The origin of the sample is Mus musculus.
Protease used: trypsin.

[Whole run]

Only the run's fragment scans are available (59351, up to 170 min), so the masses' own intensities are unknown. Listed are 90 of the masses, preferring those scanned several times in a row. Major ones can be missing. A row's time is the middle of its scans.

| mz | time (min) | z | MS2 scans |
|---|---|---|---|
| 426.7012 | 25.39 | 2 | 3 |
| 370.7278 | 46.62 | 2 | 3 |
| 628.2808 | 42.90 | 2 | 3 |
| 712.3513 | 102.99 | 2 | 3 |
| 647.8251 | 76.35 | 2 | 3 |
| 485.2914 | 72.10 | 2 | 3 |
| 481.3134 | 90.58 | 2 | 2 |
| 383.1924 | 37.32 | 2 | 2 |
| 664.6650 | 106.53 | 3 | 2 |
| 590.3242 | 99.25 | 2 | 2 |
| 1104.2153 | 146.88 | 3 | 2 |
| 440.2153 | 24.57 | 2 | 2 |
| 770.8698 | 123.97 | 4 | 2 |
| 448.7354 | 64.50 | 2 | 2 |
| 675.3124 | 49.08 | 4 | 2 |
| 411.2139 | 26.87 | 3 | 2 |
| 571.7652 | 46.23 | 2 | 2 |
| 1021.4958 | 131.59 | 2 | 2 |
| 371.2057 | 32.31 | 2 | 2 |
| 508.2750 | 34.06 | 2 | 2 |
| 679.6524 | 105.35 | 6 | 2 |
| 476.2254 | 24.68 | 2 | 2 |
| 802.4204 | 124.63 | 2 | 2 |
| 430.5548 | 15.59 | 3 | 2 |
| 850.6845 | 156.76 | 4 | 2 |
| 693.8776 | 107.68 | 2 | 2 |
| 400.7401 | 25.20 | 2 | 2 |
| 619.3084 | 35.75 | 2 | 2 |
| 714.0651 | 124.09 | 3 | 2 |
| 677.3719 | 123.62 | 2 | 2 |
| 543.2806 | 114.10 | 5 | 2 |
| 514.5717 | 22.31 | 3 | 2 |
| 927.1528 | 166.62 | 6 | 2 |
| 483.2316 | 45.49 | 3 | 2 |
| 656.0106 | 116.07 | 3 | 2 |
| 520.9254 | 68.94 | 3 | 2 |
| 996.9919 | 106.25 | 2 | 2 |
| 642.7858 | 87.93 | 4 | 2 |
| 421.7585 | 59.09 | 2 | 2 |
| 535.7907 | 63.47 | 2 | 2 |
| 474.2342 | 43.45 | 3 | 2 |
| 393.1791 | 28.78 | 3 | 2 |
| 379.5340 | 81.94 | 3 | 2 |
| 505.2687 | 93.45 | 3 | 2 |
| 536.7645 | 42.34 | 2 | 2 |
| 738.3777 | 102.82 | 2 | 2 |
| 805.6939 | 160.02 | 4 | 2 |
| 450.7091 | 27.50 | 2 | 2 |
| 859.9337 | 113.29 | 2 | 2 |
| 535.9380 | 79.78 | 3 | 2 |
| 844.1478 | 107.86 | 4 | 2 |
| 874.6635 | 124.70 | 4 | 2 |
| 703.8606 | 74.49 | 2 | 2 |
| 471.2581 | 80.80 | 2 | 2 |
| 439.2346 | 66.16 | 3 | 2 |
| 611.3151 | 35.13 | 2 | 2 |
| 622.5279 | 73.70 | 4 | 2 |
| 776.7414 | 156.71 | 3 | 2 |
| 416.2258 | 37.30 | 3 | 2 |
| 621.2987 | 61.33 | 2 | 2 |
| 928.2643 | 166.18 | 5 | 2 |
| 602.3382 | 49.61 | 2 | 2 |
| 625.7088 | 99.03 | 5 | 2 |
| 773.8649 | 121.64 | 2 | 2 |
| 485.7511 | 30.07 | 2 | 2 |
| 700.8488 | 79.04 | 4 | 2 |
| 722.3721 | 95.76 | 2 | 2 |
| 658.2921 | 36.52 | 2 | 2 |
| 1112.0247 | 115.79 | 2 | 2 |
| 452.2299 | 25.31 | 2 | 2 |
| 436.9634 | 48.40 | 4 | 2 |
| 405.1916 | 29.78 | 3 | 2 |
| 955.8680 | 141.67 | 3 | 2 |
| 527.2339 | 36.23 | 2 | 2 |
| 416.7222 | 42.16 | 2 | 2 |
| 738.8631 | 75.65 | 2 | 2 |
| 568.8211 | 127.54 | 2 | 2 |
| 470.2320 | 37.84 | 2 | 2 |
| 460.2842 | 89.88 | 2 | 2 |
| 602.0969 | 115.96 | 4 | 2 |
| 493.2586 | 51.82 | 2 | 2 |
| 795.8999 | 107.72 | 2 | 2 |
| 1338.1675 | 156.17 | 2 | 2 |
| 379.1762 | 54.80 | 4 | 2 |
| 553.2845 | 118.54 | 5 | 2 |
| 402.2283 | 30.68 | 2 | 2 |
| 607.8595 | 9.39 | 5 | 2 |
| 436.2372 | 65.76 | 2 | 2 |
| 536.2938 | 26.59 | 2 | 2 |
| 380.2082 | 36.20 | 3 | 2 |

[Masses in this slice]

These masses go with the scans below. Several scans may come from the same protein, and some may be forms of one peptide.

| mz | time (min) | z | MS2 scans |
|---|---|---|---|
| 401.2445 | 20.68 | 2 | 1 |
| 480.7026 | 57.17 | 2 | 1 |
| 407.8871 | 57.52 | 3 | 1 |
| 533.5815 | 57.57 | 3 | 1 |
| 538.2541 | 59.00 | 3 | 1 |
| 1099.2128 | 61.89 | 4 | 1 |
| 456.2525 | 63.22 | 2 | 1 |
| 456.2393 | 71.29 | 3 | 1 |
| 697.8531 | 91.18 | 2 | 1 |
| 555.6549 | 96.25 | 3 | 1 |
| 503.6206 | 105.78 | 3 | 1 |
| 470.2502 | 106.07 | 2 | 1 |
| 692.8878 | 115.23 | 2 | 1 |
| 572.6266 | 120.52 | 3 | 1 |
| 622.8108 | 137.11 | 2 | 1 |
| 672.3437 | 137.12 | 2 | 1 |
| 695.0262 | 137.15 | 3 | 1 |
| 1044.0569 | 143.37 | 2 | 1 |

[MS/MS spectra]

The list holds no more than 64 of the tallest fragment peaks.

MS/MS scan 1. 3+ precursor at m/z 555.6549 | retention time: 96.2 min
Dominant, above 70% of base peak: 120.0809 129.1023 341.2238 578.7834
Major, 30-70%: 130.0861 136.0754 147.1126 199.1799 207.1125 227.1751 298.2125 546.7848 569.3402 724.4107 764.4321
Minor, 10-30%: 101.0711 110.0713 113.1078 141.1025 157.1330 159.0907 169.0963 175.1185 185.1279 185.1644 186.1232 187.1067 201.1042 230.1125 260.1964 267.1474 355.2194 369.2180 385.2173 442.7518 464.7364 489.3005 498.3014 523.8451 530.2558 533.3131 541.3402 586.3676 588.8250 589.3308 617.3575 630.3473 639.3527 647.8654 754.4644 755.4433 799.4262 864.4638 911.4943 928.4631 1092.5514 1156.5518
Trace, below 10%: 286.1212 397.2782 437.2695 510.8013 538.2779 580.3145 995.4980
Proposed sequence: RVELAK[+57.0215]FFQTQIK
Confidence: high
Runners-up: none in contention
Source protein: Long-chain-fatty-acid--CoA ligase 5 (Acsl5, Q8JZR0)
Identified fragments: 101.0711 imm. Q; 120.0809 b2-NH3 2+; 129.1023 y1-H2O; 130.0861 y1-NH3; 147.1126 y1; 260.1964 y2; 369.2180 b6-NH3 2+; 385.2173 b3; 442.7518 b7-NH3 2+; 489.3005 y4; 498.3014 b4; 541.3402 a5; 569.3402 b5; 580.3145 b9-NH3 2+; 588.8250 b9 2+; 589.3308 b9 2+ 13C; 617.3575 y5; 630.3473 b10-H2O 2+; 639.3527 b10 2+; 754.4644 b6; 764.4321 y6; 911.4943 y7

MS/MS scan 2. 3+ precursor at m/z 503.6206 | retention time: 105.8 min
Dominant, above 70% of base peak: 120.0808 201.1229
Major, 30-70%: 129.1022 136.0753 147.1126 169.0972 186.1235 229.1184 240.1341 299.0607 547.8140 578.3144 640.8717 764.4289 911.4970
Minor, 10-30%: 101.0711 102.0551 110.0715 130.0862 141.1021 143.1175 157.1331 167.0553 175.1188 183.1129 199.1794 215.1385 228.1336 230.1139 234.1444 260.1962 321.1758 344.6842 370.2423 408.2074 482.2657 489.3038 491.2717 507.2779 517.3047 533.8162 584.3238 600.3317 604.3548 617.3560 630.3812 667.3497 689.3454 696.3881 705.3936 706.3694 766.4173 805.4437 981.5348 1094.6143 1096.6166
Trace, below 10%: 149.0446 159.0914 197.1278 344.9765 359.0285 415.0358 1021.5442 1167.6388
Compared with scan 1, this peptide measures about 156.10 Da lighter. Recurring here: scan 1's y1, y2, y4, y5, y6 and y7. Moved by the same mass: scan 1's b3 to 229.1184 (b2 here).
Proposed sequence: VELAK[+57.0215]FFQTQIK
Confidence: high
Runners-up: none in contention
Source protein: Long-chain-fatty-acid--CoA ligase 5 (Acsl5, Q8JZR0)
Identified fragments: 101.0711 imm. Q; 102.0551 imm. E; 120.0808 imm. F; 129.1022 y1-H2O; 130.0862 y1-NH3; 147.1126 y1; 201.1229 a2; 229.1184 b2; 260.1962 y2; 370.2423 y3-H2O; 489.3038 y4; 584.3238 y9 2+; 600.3317 y5-NH3; 617.3560 y5; 640.8717 y10 2+; 696.3881 y11-H2O 2+; 705.3936 y11 2+; 764.4289 y6; 911.4970 y7; 1096.6166 y8; 1167.6388 y9

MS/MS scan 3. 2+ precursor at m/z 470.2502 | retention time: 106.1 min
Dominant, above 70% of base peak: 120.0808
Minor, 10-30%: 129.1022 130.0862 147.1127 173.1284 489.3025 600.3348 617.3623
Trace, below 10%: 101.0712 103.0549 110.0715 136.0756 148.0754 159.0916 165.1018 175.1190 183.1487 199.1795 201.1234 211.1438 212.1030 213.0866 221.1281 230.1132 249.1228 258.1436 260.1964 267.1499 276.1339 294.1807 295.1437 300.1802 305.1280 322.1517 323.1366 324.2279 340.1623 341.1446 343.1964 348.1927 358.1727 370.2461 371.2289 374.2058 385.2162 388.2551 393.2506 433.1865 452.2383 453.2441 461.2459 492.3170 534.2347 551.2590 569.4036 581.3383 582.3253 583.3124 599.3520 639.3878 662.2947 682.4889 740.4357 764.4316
Relative to scan 2, this peptide measures about 569.35 Da lighter. Shared peaks include that scan's y1, y2, y4, y5 and y6.
Proposed sequence: [+27.9949]-FFQTQIK
Confidence: high
Runners-up: none in contention
Source protein: Long-chain-fatty-acid--CoA ligase 5 (Acsl5, Q8JZR0)
Identified fragments: 101.0712 imm. Q; 120.0808 imm. F; 129.1022 y1-H2O; 130.0862 y1-NH3; 147.1127 y1; 148.0754 a1; 212.1030 QT-H2O internal; 230.1132 QT internal; 260.1964 y2; 276.1339 FQ internal; 295.1437 a2; 300.1802 y5-H2O 2+; 305.1280 b2-H2O; 323.1366 b2; 340.1623 QTQ-H2O internal; 343.1964 TQI internal; 358.1727 QTQ internal; 370.2461 y3-H2O; 371.2289 y3-NH3; 374.2058 y6-NH3 2+; 388.2551 y3; 433.1865 b3-H2O; 461.2459 parent-H2O 2+; 489.3025 y4; 534.2347 b4-H2O; 599.3520 y5-H2O; 600.3348 y5-NH3; 617.3623 y5; 662.2947 b5-H2O; 764.4316 y6

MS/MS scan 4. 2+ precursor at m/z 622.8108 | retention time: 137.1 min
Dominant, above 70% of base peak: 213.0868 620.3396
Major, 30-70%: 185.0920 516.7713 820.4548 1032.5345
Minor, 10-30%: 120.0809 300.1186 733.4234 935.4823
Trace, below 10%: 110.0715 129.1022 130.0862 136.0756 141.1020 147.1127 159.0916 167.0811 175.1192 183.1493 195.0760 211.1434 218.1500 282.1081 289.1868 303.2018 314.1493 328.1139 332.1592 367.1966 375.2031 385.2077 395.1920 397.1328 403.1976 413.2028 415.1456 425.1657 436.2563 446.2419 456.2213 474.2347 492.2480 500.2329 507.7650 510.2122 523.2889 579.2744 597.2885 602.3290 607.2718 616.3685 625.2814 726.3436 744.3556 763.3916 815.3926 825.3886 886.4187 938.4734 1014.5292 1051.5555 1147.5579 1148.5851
Proposed sequence: PDPDSLPSFAAK
Confidence: very high
Runners-up: none in contention
Source protein: Long-chain-fatty-acid--CoA ligase 5 (Acsl5, Q8JZR0)
Identified fragments: 120.0809 imm. F; 129.1022 y1-H2O; 130.0862 y1-NH3; 147.1127 y1; 183.1493 LP-CO internal; 185.0920 a2; 195.0760 b2-H2O; 211.1434 LP internal; 213.0868 b2; 218.1500 y2; 282.1081 PDS-H2O internal; 289.1868 y3; 300.1186 PDS internal; 314.1493 PSF-H2O internal; 328.1139 DPD internal; 332.1592 PSF internal; 385.2077 SLPS internal; 403.1976 PSFA internal; 413.2028 PDSL internal; 415.1456 DPDS internal; 425.1657 b4; 436.2563 y4; 474.2347 PSFAA internal; 507.7650 y10-H2O 2+; 516.7713 y10 2+; 523.2889 y5; 597.2885 a6; 602.3290 y6-H2O; 607.2718 b6-H2O; 620.3396 y6; 625.2814 b6; 733.4234 y7; 820.4548 y8; 935.4823 y9; 1014.5292 y10-H2O; 1032.5345 y10; 1147.5579 y11

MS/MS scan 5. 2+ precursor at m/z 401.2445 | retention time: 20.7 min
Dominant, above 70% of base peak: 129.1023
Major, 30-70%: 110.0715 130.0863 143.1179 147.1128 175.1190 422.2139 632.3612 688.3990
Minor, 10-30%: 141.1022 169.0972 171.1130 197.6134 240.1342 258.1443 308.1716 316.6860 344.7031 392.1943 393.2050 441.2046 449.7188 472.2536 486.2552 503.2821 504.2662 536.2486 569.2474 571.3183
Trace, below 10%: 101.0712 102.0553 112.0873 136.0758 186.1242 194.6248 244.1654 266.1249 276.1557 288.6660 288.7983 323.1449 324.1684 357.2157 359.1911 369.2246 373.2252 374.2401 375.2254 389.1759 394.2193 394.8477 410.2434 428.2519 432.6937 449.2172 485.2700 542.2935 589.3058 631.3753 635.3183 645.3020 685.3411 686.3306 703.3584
Proposed sequence: IGKEGGLK
Confidence: very high
Runners-up: none in contention
Source protein: Long-chain-fatty-acid--CoA ligase 5 (Acsl5, Q8JZR0)
Identified fragments: 102.0553 imm. E; 129.1023 y1-H2O; 130.0863 y1-NH3; 143.1179 a2; 147.1128 y1; 171.1130 b2; 344.7031 y7 2+; 357.2157 y4-NH3; 374.2401 y4; 410.2434 b4-H2O; 428.2519 b4; 485.2700 b5; 486.2552 y5-NH3; 503.2821 y5; 542.2935 b6; 631.3753 y6; 688.3990 y7

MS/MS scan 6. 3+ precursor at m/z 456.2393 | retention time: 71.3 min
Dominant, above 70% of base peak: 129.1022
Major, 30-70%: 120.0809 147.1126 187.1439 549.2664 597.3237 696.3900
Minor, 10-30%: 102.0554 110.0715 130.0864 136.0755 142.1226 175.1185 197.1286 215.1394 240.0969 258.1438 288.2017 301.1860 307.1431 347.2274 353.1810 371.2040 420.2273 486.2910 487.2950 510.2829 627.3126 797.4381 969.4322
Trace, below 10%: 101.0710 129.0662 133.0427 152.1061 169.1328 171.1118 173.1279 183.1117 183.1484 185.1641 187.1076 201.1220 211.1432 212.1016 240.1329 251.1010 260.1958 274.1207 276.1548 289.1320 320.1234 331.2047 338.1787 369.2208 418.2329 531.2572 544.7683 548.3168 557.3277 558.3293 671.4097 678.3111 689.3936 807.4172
Proposed sequence: IGVKGSFEELC[+57.0215]K
Confidence: very high
Runners-up: none in contention
Source protein: Long-chain-fatty-acid--CoA ligase 5 (Acsl5, Q8JZR0)
Identified fragments: 102.0554 imm. E; 120.0809 imm. F; 129.1022 y1-H2O; 130.0864 y1-NH3; 133.0427 imm. C(cam); 147.1126 y1; 171.1118 b2; 289.1320 y2-H2O; 307.1431 y2; 420.2273 y3; 531.2572 y4-H2O; 549.2664 y4; 627.3126 y11 2+; 678.3111 y5; 689.3936 b7; 969.4322 y8

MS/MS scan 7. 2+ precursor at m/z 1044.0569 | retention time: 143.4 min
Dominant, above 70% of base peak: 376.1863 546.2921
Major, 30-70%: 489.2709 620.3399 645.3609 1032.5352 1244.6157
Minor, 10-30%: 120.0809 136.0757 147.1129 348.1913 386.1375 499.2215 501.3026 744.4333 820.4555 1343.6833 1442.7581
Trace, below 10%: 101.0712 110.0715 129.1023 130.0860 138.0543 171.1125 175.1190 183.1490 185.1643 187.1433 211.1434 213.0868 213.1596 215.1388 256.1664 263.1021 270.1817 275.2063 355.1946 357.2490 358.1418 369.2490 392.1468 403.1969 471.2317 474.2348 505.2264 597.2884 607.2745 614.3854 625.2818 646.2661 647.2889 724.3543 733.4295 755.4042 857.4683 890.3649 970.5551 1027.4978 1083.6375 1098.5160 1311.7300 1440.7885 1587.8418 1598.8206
Against scan 4, the neutral mass is about 842.49 Da heavier. The peaks in common include scan 4's y1, y6, y7, y8 and y10.
Proposed sequence: [+27.9949]-SFLIGVVVPDPDSLPSFAAK
Confidence: high
Runners-up: none in contention
Source protein: Long-chain-fatty-acid--CoA ligase 5 (Acsl5, Q8JZR0)
Identified fragments: 120.0809 imm. F; 129.1023 y1-H2O; 130.0860 y1-NH3; 147.1129 y1; 171.1125 IG internal; 183.1490 LP-CO internal; 211.1434 LP internal; 213.0868 PD internal; 256.1664 GVV internal; 263.1021 b2; 270.1817 IGV internal; 348.1913 a3; 369.2490 IGVV internal; 376.1863 b3; 403.1969 PSFA internal; 474.2348 PSFAA internal; 489.2709 b4; 546.2921 b5; 597.2884 PDSLPS internal; 620.3399 y6; 625.2818 PDPDSL internal; 645.3609 b6; 733.4295 y7; 744.4333 b7; 820.4555 y8; 1032.5352 y10; 1244.6157 y12; 1343.6833 y13; 1442.7581 y14

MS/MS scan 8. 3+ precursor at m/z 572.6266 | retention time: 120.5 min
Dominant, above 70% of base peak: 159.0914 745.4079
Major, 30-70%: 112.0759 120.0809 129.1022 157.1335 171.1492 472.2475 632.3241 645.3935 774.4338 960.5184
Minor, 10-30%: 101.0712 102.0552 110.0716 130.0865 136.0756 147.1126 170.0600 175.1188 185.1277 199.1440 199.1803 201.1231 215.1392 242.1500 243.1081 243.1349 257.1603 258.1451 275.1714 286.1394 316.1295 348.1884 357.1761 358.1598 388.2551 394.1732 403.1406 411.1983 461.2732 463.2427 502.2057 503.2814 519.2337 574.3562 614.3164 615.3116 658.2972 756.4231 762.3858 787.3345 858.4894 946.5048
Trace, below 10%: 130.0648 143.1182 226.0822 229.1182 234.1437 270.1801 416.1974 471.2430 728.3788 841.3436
Proposed sequence: NQC[+57.0215]VK[+27.9949]EAILEDLQK
Confidence: high
Runners-up: none in contention
Source protein: Long-chain-fatty-acid--CoA ligase 5 (Acsl5, Q8JZR0)
Identified fragments: 101.0712 imm. Q; 102.0552 imm. E; 129.1022 y1-H2O; 130.0865 y1-NH3; 147.1126 y1; 226.0822 b2-NH3; 243.1081 b2; 257.1603 y2-H2O; 258.1451 y2-NH3; 275.1714 y2; 357.1761 K[+27.9949]EA internal; 358.1598 LED internal; 388.2551 y3; 394.1732 b6 2+; 403.1406 b3; 416.1974 C[+57.0215]VK[+27.9949] internal; 471.2430 ILED internal; 502.2057 b4; 503.2814 y4; 614.3164 y5-H2O; 632.3241 y5; 658.2972 b5; 728.3788 y6-NH3; 745.4079 y6; 787.3345 b6; 841.3436 b7-NH3; 858.4894 y7

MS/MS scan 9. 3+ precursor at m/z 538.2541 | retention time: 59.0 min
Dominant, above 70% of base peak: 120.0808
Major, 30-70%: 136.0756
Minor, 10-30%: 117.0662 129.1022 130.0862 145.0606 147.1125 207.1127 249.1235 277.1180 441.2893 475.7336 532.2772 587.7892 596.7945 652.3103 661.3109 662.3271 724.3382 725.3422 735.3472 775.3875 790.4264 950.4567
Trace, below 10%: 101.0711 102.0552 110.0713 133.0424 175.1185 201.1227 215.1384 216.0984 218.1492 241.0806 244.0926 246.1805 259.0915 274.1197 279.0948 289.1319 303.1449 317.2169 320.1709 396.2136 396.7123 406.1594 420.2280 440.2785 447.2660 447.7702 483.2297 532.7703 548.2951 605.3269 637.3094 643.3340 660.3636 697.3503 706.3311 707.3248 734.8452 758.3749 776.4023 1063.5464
Proposed sequence: GSFEELC[+57.0215]KNQC[+71.0371]VK
Confidence: moderate
Runners-up: none in contention
Source protein: Long-chain-fatty-acid--CoA ligase 5 (Acsl5, Q8JZR0), if the peptide is right
Identified fragments: 101.0711 imm. Q; 102.0552 imm. E; 117.0662 a2; 120.0808 imm. F; 129.1022 y1-H2O; 130.0862 y1-NH3; 133.0424 imm. C(cam); 145.0606 b2; 147.1125 y1; 241.0806 EE-H2O internal; 246.1805 y2; 249.1235 FE-CO internal; 259.0915 EE internal; 274.1197 b3-H2O; 277.1180 FE internal; 289.1319 C[+57.0215]K internal; 406.1594 FEE internal; 420.2280 y3; 475.7336 y7 2+; 532.2772 y8 2+; 548.2951 y4; 587.7892 y9-H2O 2+; 596.7945 y9 2+; 652.3103 y10-H2O 2+; 661.3109 y10 2+; 662.3271 y5; 734.8452 y11 2+; 735.3472 y11 2+ 13C; 790.4264 y6; 950.4567 y7; 1063.5464 y8

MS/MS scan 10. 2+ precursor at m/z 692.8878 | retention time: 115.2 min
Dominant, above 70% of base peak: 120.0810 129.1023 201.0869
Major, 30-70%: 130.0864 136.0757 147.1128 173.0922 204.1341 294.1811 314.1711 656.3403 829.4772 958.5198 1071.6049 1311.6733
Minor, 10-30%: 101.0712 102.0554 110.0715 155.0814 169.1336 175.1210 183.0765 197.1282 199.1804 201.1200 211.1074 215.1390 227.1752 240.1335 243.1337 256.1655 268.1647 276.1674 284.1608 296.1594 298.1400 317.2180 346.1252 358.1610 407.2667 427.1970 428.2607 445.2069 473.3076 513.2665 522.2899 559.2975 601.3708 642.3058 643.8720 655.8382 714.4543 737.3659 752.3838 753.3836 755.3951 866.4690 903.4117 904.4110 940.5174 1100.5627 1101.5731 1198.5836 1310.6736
Proposed sequence: EAILEDLQK[+27.9949]IGK
Confidence: high
Runners-up: none in contention
Source protein: Long-chain-fatty-acid--CoA ligase 5 (Acsl5, Q8JZR0)
Identified fragments: 101.0712 imm. Q; 102.0554 a1; 129.1023 y1-H2O; 130.0864 y1-NH3; 147.1128 y1; 173.0922 a2; 183.0765 b2-H2O; 201.0869 b2; 204.1341 y2; 296.1594 b3-H2O; 314.1711 b3; 317.2180 y3; 358.1610 LED internal; 473.3076 y4; 513.2665 DLQK[+27.9949] internal; 601.3708 y5; 714.4543 y6; 829.4772 y7; 940.5174 y8-H2O; 958.5198 y8; 1071.6049 y9

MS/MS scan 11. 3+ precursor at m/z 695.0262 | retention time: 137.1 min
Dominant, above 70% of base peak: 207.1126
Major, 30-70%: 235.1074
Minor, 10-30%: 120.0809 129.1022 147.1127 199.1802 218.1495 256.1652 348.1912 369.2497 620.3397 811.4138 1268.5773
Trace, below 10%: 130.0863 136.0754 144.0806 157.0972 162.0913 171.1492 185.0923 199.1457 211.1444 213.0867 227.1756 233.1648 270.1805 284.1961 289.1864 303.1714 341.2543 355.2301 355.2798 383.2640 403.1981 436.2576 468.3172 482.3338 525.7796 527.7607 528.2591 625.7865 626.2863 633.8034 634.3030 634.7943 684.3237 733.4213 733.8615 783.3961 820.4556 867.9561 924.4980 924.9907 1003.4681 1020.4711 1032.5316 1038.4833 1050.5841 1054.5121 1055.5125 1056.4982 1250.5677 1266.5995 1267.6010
Compared with scan 7, the neutral mass is about 4.04 Da lighter. Recurring here: that scan's y1, y6, y7, y8 and y10.
Proposed sequence: SFLIGVVVPDPDSLPSFAAK with an aluminium ion in place of three protons (+23.958 Da); the site is not settled
Confidence: high
Runners-up: none in contention
Source protein: Long-chain-fatty-acid--CoA ligase 5 (Acsl5, Q8JZR0)
Identified fragments: 120.0809 imm. F; 129.1022 y1-H2O; 130.0863 y1-NH3; 147.1127 y1; 157.0972 GV internal; 171.1492 VV-CO internal; 185.0923 PS internal; 199.1457 VV internal; 199.1802 LI-CO internal; 207.1126 a2; 211.1444 LP internal; 213.0867 PD internal; 218.1495 y2; 227.1756 LI internal; 235.1074 b2; 256.1652 GVV internal; 270.1805 IGV internal; 284.1961 LIG internal; 289.1864 y3; 348.1912 b3; 369.2497 IGVV internal; 383.2640 LIGV internal; 403.1981 PSFA internal; 436.2576 y4; 620.3397 y6; 625.7865 y12-H2O 2+; 626.2863 y12-NH3 2+; 634.7943 y12 2+; 684.3237 y13 2+; 733.4213 y7; 733.8615 y14 2+; 783.3961 y15 2+; 820.4556 y8; 924.9907 y18 2+; 1032.5316 y10; 1250.5677 y12-H2O; 1268.5773 y12

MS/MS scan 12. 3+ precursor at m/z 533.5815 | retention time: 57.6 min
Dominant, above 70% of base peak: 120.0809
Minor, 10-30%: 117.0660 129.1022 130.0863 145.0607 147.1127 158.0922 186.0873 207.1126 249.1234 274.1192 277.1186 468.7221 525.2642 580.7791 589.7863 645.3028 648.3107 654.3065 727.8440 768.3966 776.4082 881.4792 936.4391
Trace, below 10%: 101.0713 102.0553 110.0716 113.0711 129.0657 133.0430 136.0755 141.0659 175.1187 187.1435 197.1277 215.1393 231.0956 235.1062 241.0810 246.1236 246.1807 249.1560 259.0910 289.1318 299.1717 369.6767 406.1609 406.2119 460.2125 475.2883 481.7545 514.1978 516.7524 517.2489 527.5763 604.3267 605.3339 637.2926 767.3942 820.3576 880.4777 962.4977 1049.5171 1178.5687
Proposed sequence: GSFEELC[+57.0215]KNQC[+57.0215]VK
Confidence: very high
Runners-up: none in contention
Source protein: Long-chain-fatty-acid--CoA ligase 5 (Acsl5, Q8JZR0)
Identified fragments: 101.0713 imm. Q; 102.0553 imm. E; 117.0660 a2; 120.0809 imm. F; 129.1022 y1-H2O; 130.0863 y1-NH3; 133.0430 imm. C(cam); 145.0607 b2; 147.1127 y1; 207.1126 SF-CO internal; 231.0956 EE-CO internal; 235.1062 SF internal; 241.0810 EE-H2O internal; 246.1807 y2; 249.1234 FE-CO internal; 259.0910 EE internal; 274.1192 b3-H2O; 277.1186 FE internal; 289.1318 C[+57.0215]K internal; 406.1609 FEE internal; 406.2119 y3; 460.2125 y7-NH3 2+; 468.7221 y7 2+; 516.7524 y8-NH3 2+; 517.2489 y4-NH3; 525.2642 y8 2+; 527.5763 parent-H2O 3+; 580.7791 y9-H2O 2+; 589.7863 y9 2+; 645.3028 y10-H2O 2+; 648.3107 y5; 654.3065 y10 2+; 727.8440 y11 2+; 776.4082 y6; 936.4391 y7; 1049.5171 y8; 1178.5687 y9
Likely interfering peptide: NALYESQLK/2 at m/z 533.28, with 186.0873 b2; 299.1717 b3; 475.2883 y4; 604.3267 y5; 767.3942 y6; 880.4777 y7

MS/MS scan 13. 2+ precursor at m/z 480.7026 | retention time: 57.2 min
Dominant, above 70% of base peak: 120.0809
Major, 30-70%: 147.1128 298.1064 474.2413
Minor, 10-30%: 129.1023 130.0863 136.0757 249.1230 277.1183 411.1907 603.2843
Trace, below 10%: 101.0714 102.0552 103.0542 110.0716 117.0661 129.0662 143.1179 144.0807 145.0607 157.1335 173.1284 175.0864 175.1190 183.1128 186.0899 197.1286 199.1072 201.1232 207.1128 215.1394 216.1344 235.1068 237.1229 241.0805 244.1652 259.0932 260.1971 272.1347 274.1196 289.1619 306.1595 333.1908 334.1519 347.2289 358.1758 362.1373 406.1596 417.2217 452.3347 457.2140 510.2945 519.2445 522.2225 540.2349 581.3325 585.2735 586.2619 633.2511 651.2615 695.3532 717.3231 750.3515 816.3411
Against scan 12, this peptide measures about 638.33 Da lighter. Recurring here: that scan's b2 and y1. Shifted by that mass: that scan's y7 to 298.1064 (y2 here), y8 to 411.1907 (y3 here), y9 to 540.2349 (y4 here).
Proposed sequence: GSFEELC[+47.9847]K
Confidence: high
Runners-up: none in contention
Source protein: Long-chain-fatty-acid--CoA ligase 5 (Acsl5, Q8JZR0)
Identified fragments: 102.0552 imm. E; 117.0661 a2; 120.0809 imm. F; 129.1023 y1-H2O; 130.0863 y1-NH3; 145.0607 b2; 147.1128 y1; 207.1128 SF-CO internal; 235.1068 SF internal; 241.0805 EE-H2O internal; 249.1230 FE-CO internal; 259.0932 EE internal; 274.1196 b3-H2O; 277.1183 FE internal; 298.1064 y2; 406.1596 FEE internal; 411.1907 y3; 519.2445 FEEL internal; 522.2225 y4-H2O; 540.2349 y4; 651.2615 y5-H2O; 816.3411 y6

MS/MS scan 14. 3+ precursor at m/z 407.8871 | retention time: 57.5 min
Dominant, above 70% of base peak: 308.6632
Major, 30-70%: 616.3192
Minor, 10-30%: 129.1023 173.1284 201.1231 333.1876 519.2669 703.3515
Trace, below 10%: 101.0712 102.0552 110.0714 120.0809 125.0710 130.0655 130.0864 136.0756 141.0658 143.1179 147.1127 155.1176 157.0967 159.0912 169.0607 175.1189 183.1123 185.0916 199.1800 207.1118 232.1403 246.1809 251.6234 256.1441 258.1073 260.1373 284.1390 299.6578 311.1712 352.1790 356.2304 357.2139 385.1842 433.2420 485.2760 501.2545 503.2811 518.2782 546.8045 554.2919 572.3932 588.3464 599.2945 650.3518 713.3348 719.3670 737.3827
Proposed sequence: EGGLKSFEQVK
Confidence: high
Runners-up: none in contention
Source protein: Long-chain-fatty-acid--CoA ligase 5 (Acsl5, Q8JZR0)
Identified fragments: 101.0712 imm. Q; 102.0552 a1; 120.0809 imm. F; 129.1023 y1-H2O; 130.0864 y1-NH3; 147.1127 y1; 169.0607 b2-H2O; 246.1809 y2; 356.2304 y3-H2O; 357.2139 y3-NH3; 433.2420 y7 2+; 485.2760 b5; 503.2811 y4; 546.8045 y10 2+; 554.2919 b6-H2O; 650.3518 y5; 719.3670 b7; 737.3827 y6

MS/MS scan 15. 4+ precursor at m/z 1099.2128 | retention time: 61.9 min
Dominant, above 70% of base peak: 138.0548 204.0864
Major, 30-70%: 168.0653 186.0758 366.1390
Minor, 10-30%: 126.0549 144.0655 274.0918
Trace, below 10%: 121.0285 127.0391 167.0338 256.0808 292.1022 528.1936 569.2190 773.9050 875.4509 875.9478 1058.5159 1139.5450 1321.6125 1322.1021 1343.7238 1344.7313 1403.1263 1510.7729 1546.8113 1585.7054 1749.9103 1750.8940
Proposed sequence: unidentified

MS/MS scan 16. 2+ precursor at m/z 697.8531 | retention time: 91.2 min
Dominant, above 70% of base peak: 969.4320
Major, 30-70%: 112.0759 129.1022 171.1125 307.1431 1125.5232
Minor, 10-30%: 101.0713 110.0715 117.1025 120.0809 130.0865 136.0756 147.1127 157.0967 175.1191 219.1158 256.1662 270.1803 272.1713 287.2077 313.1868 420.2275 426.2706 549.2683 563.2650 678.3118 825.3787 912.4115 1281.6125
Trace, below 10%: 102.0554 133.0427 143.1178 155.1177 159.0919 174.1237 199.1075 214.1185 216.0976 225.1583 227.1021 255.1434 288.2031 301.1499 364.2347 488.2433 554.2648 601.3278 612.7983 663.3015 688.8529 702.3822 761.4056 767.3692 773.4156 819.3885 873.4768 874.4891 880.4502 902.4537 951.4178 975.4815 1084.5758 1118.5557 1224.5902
Compared with scan 6, this peptide measures about 28.00 Da heavier. Shared peaks include that scan's b2, y1, y2, y3, y4, y5 and y8.
Proposed sequence: IGVK[+27.9949]GSFEELC[+57.0215]K
Confidence: high
Runners-up: none in contention
Source protein: Long-chain-fatty-acid--CoA ligase 5 (Acsl5, Q8JZR0)
Identified fragments: 102.0554 imm. E; 120.0809 imm. F; 129.1022 y1-H2O; 130.0865 y1-NH3; 133.0427 imm. C(cam); 143.1178 a2; 147.1127 y1; 157.0967 GV internal; 171.1125 b2; 214.1185 K[+27.9949]G internal; 256.1662 VK[+27.9949] internal; 270.1803 b3; 301.1499 K[+27.9949]GS internal; 307.1431 y2; 313.1868 GVK[+27.9949] internal; 420.2275 y3; 426.2706 b4; 488.2433 b9 2+; 549.2683 y4; 554.2648 y9-H2O 2+; 563.2650 y9 2+; 612.7983 y10 2+; 678.3118 y5; 688.8529 parent-H2O 2+; 825.3787 y6; 912.4115 y7; 951.4178 y8-H2O; 969.4320 y8; 975.4815 b9; 1125.5232 y9; 1224.5902 y10; 1281.6125 y11

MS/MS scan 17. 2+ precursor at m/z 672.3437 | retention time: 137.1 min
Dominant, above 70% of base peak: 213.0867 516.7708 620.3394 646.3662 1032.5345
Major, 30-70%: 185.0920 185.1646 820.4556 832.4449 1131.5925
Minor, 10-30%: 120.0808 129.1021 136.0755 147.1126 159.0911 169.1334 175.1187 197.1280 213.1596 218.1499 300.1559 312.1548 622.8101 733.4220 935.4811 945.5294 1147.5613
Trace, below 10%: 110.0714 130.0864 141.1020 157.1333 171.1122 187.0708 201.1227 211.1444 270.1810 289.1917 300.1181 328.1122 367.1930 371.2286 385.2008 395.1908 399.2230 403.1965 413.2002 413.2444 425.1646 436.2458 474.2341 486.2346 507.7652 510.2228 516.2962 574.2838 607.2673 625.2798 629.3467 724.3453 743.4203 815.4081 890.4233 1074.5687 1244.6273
Compared with scan 4, the neutral mass is about 99.07 Da heavier. The peaks in common include scan 4's y2, y6, y7, y8, y9, y10, y10 2+ and y11. Moved by the same mass: scan 4's b2 to 312.1548 (b3 here), b6 to 724.3453 (b7 here).
Proposed sequence: VPDPDSLPSFAAK
Confidence: very high
Runners-up: none in contention
Source protein: Long-chain-fatty-acid--CoA ligase 5 (Acsl5, Q8JZR0)
Identified fragments: 120.0808 imm. F; 129.1021 y1-H2O; 130.0864 y1-NH3; 147.1126 y1; 169.1334 a2; 185.0920 PS internal; 197.1280 b2; 201.1227 y2-NH3; 211.1444 LP internal; 213.0867 PD internal; 218.1499 y2; 300.1181 PDS internal; 312.1548 b3; 328.1122 DPD internal; 403.1965 PSFA internal; 413.2002 PDSL internal; 425.1646 PDPD internal; 474.2341 PSFAA internal; 507.7652 y10-H2O 2+; 516.7708 y10 2+; 574.2838 y11 2+; 620.3394 y6; 622.8101 y12 2+; 625.2798 PDPDSL internal; 724.3453 b7; 733.4220 y7; 820.4556 y8; 890.4233 b9-H2O; 935.4811 y9; 1032.5345 y10; 1147.5613 y11

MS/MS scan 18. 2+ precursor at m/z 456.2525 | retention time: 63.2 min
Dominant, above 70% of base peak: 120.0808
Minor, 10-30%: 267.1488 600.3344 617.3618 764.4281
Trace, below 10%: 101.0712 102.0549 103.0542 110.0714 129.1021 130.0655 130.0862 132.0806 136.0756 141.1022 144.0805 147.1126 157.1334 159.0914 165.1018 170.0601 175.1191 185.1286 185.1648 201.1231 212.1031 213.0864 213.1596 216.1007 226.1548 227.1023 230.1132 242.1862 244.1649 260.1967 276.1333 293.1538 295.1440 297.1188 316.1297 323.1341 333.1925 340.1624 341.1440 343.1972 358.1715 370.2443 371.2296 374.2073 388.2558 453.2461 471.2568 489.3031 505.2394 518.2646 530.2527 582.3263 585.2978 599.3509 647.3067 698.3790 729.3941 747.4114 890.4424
Compared with scan 3, the neutral mass is about 28.00 Da lighter. The peaks in common include scan 3's y1, y2, y3, y4, y5 and y6. Moved by the same mass: scan 3's b2 to 295.1440.
Proposed sequence: FFQTQIK
Confidence: very high
Runners-up: none in contention
Source protein: Long-chain-fatty-acid--CoA ligase 5 (Acsl5, Q8JZR0)
Identified fragments: 101.0712 imm. Q; 120.0808 imm. F; 129.1021 y1-H2O; 130.0862 y1-NH3; 147.1126 y1; 212.1031 QT-H2O internal; 230.1132 QT internal; 242.1862 y2-H2O; 260.1967 y2; 267.1488 a2; 276.1333 FQ internal; 295.1440 b2; 340.1624 QTQ-H2O internal; 343.1972 TQI internal; 358.1715 QTQ internal; 370.2443 y3-H2O; 371.2296 y3-NH3; 374.2073 y6-NH3 2+; 388.2558 y3; 471.2568 QTQI internal; 489.3031 y4; 505.2394 FQTQ internal; 599.3509 y5-H2O; 600.3344 y5-NH3; 617.3618 y5; 764.4281 y6

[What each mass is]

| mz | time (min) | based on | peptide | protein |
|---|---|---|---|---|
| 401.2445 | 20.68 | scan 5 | IGKEGGLK | Acsl5 |
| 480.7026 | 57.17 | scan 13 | GSFEELC[+47.9847]K | Acsl5 |
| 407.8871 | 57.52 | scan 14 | EGGLKSFEQVK | Acsl5 |
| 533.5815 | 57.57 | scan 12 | GSFEELC[+57.0215]KNQC[+57.0215]VK | Acsl5 |
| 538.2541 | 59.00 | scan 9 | GSFEELC[+57.0215]KNQC[+71.0371]VK (uncertain) | Acsl5, if the peptide is right |
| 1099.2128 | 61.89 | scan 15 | unknown | - |
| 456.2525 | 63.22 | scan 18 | FFQTQIK | Acsl5 |
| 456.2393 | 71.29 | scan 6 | IGVKGSFEELC[+57.0215]K | Acsl5 |
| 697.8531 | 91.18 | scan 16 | IGVK[+27.9949]GSFEELC[+57.0215]K | Acsl5 |
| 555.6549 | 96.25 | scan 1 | RVELAK[+57.0215]FFQTQIK | Acsl5 |
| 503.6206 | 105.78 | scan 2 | VELAK[+57.0215]FFQTQIK | Acsl5 |
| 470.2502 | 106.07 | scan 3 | [+27.9949]-FFQTQIK | Acsl5 |
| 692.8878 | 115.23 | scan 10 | EAILEDLQK[+27.9949]IGK | Acsl5 |
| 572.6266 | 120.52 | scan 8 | NQC[+57.0215]VK[+27.9949]EAILEDLQK | Acsl5 |
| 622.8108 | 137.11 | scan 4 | PDPDSLPSFAAK | Acsl5 |
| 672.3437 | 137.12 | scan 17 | VPDPDSLPSFAAK | Acsl5 |
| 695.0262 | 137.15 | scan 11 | SFLIGVVVPDPDSLPSFAAK, carrying an aluminium ion in place of three protons (+23.958 Da) at an undetermined site | Acsl5 |
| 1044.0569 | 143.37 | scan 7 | [+27.9949]-SFLIGVVVPDPDSLPSFAAK | Acsl5 |

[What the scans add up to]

- Scans 1, 2, 3, 4, 5, 6, 7, 8, 10, 11, 12, 13, 14, 16, 17 and 18: 13 peptides of Long-chain-fatty-acid--CoA ligase 5 (Acsl5, Q8JZR0). These scans cover residues 580-639 and 663-675 of its 683 residues. Scan 9 may belong here too.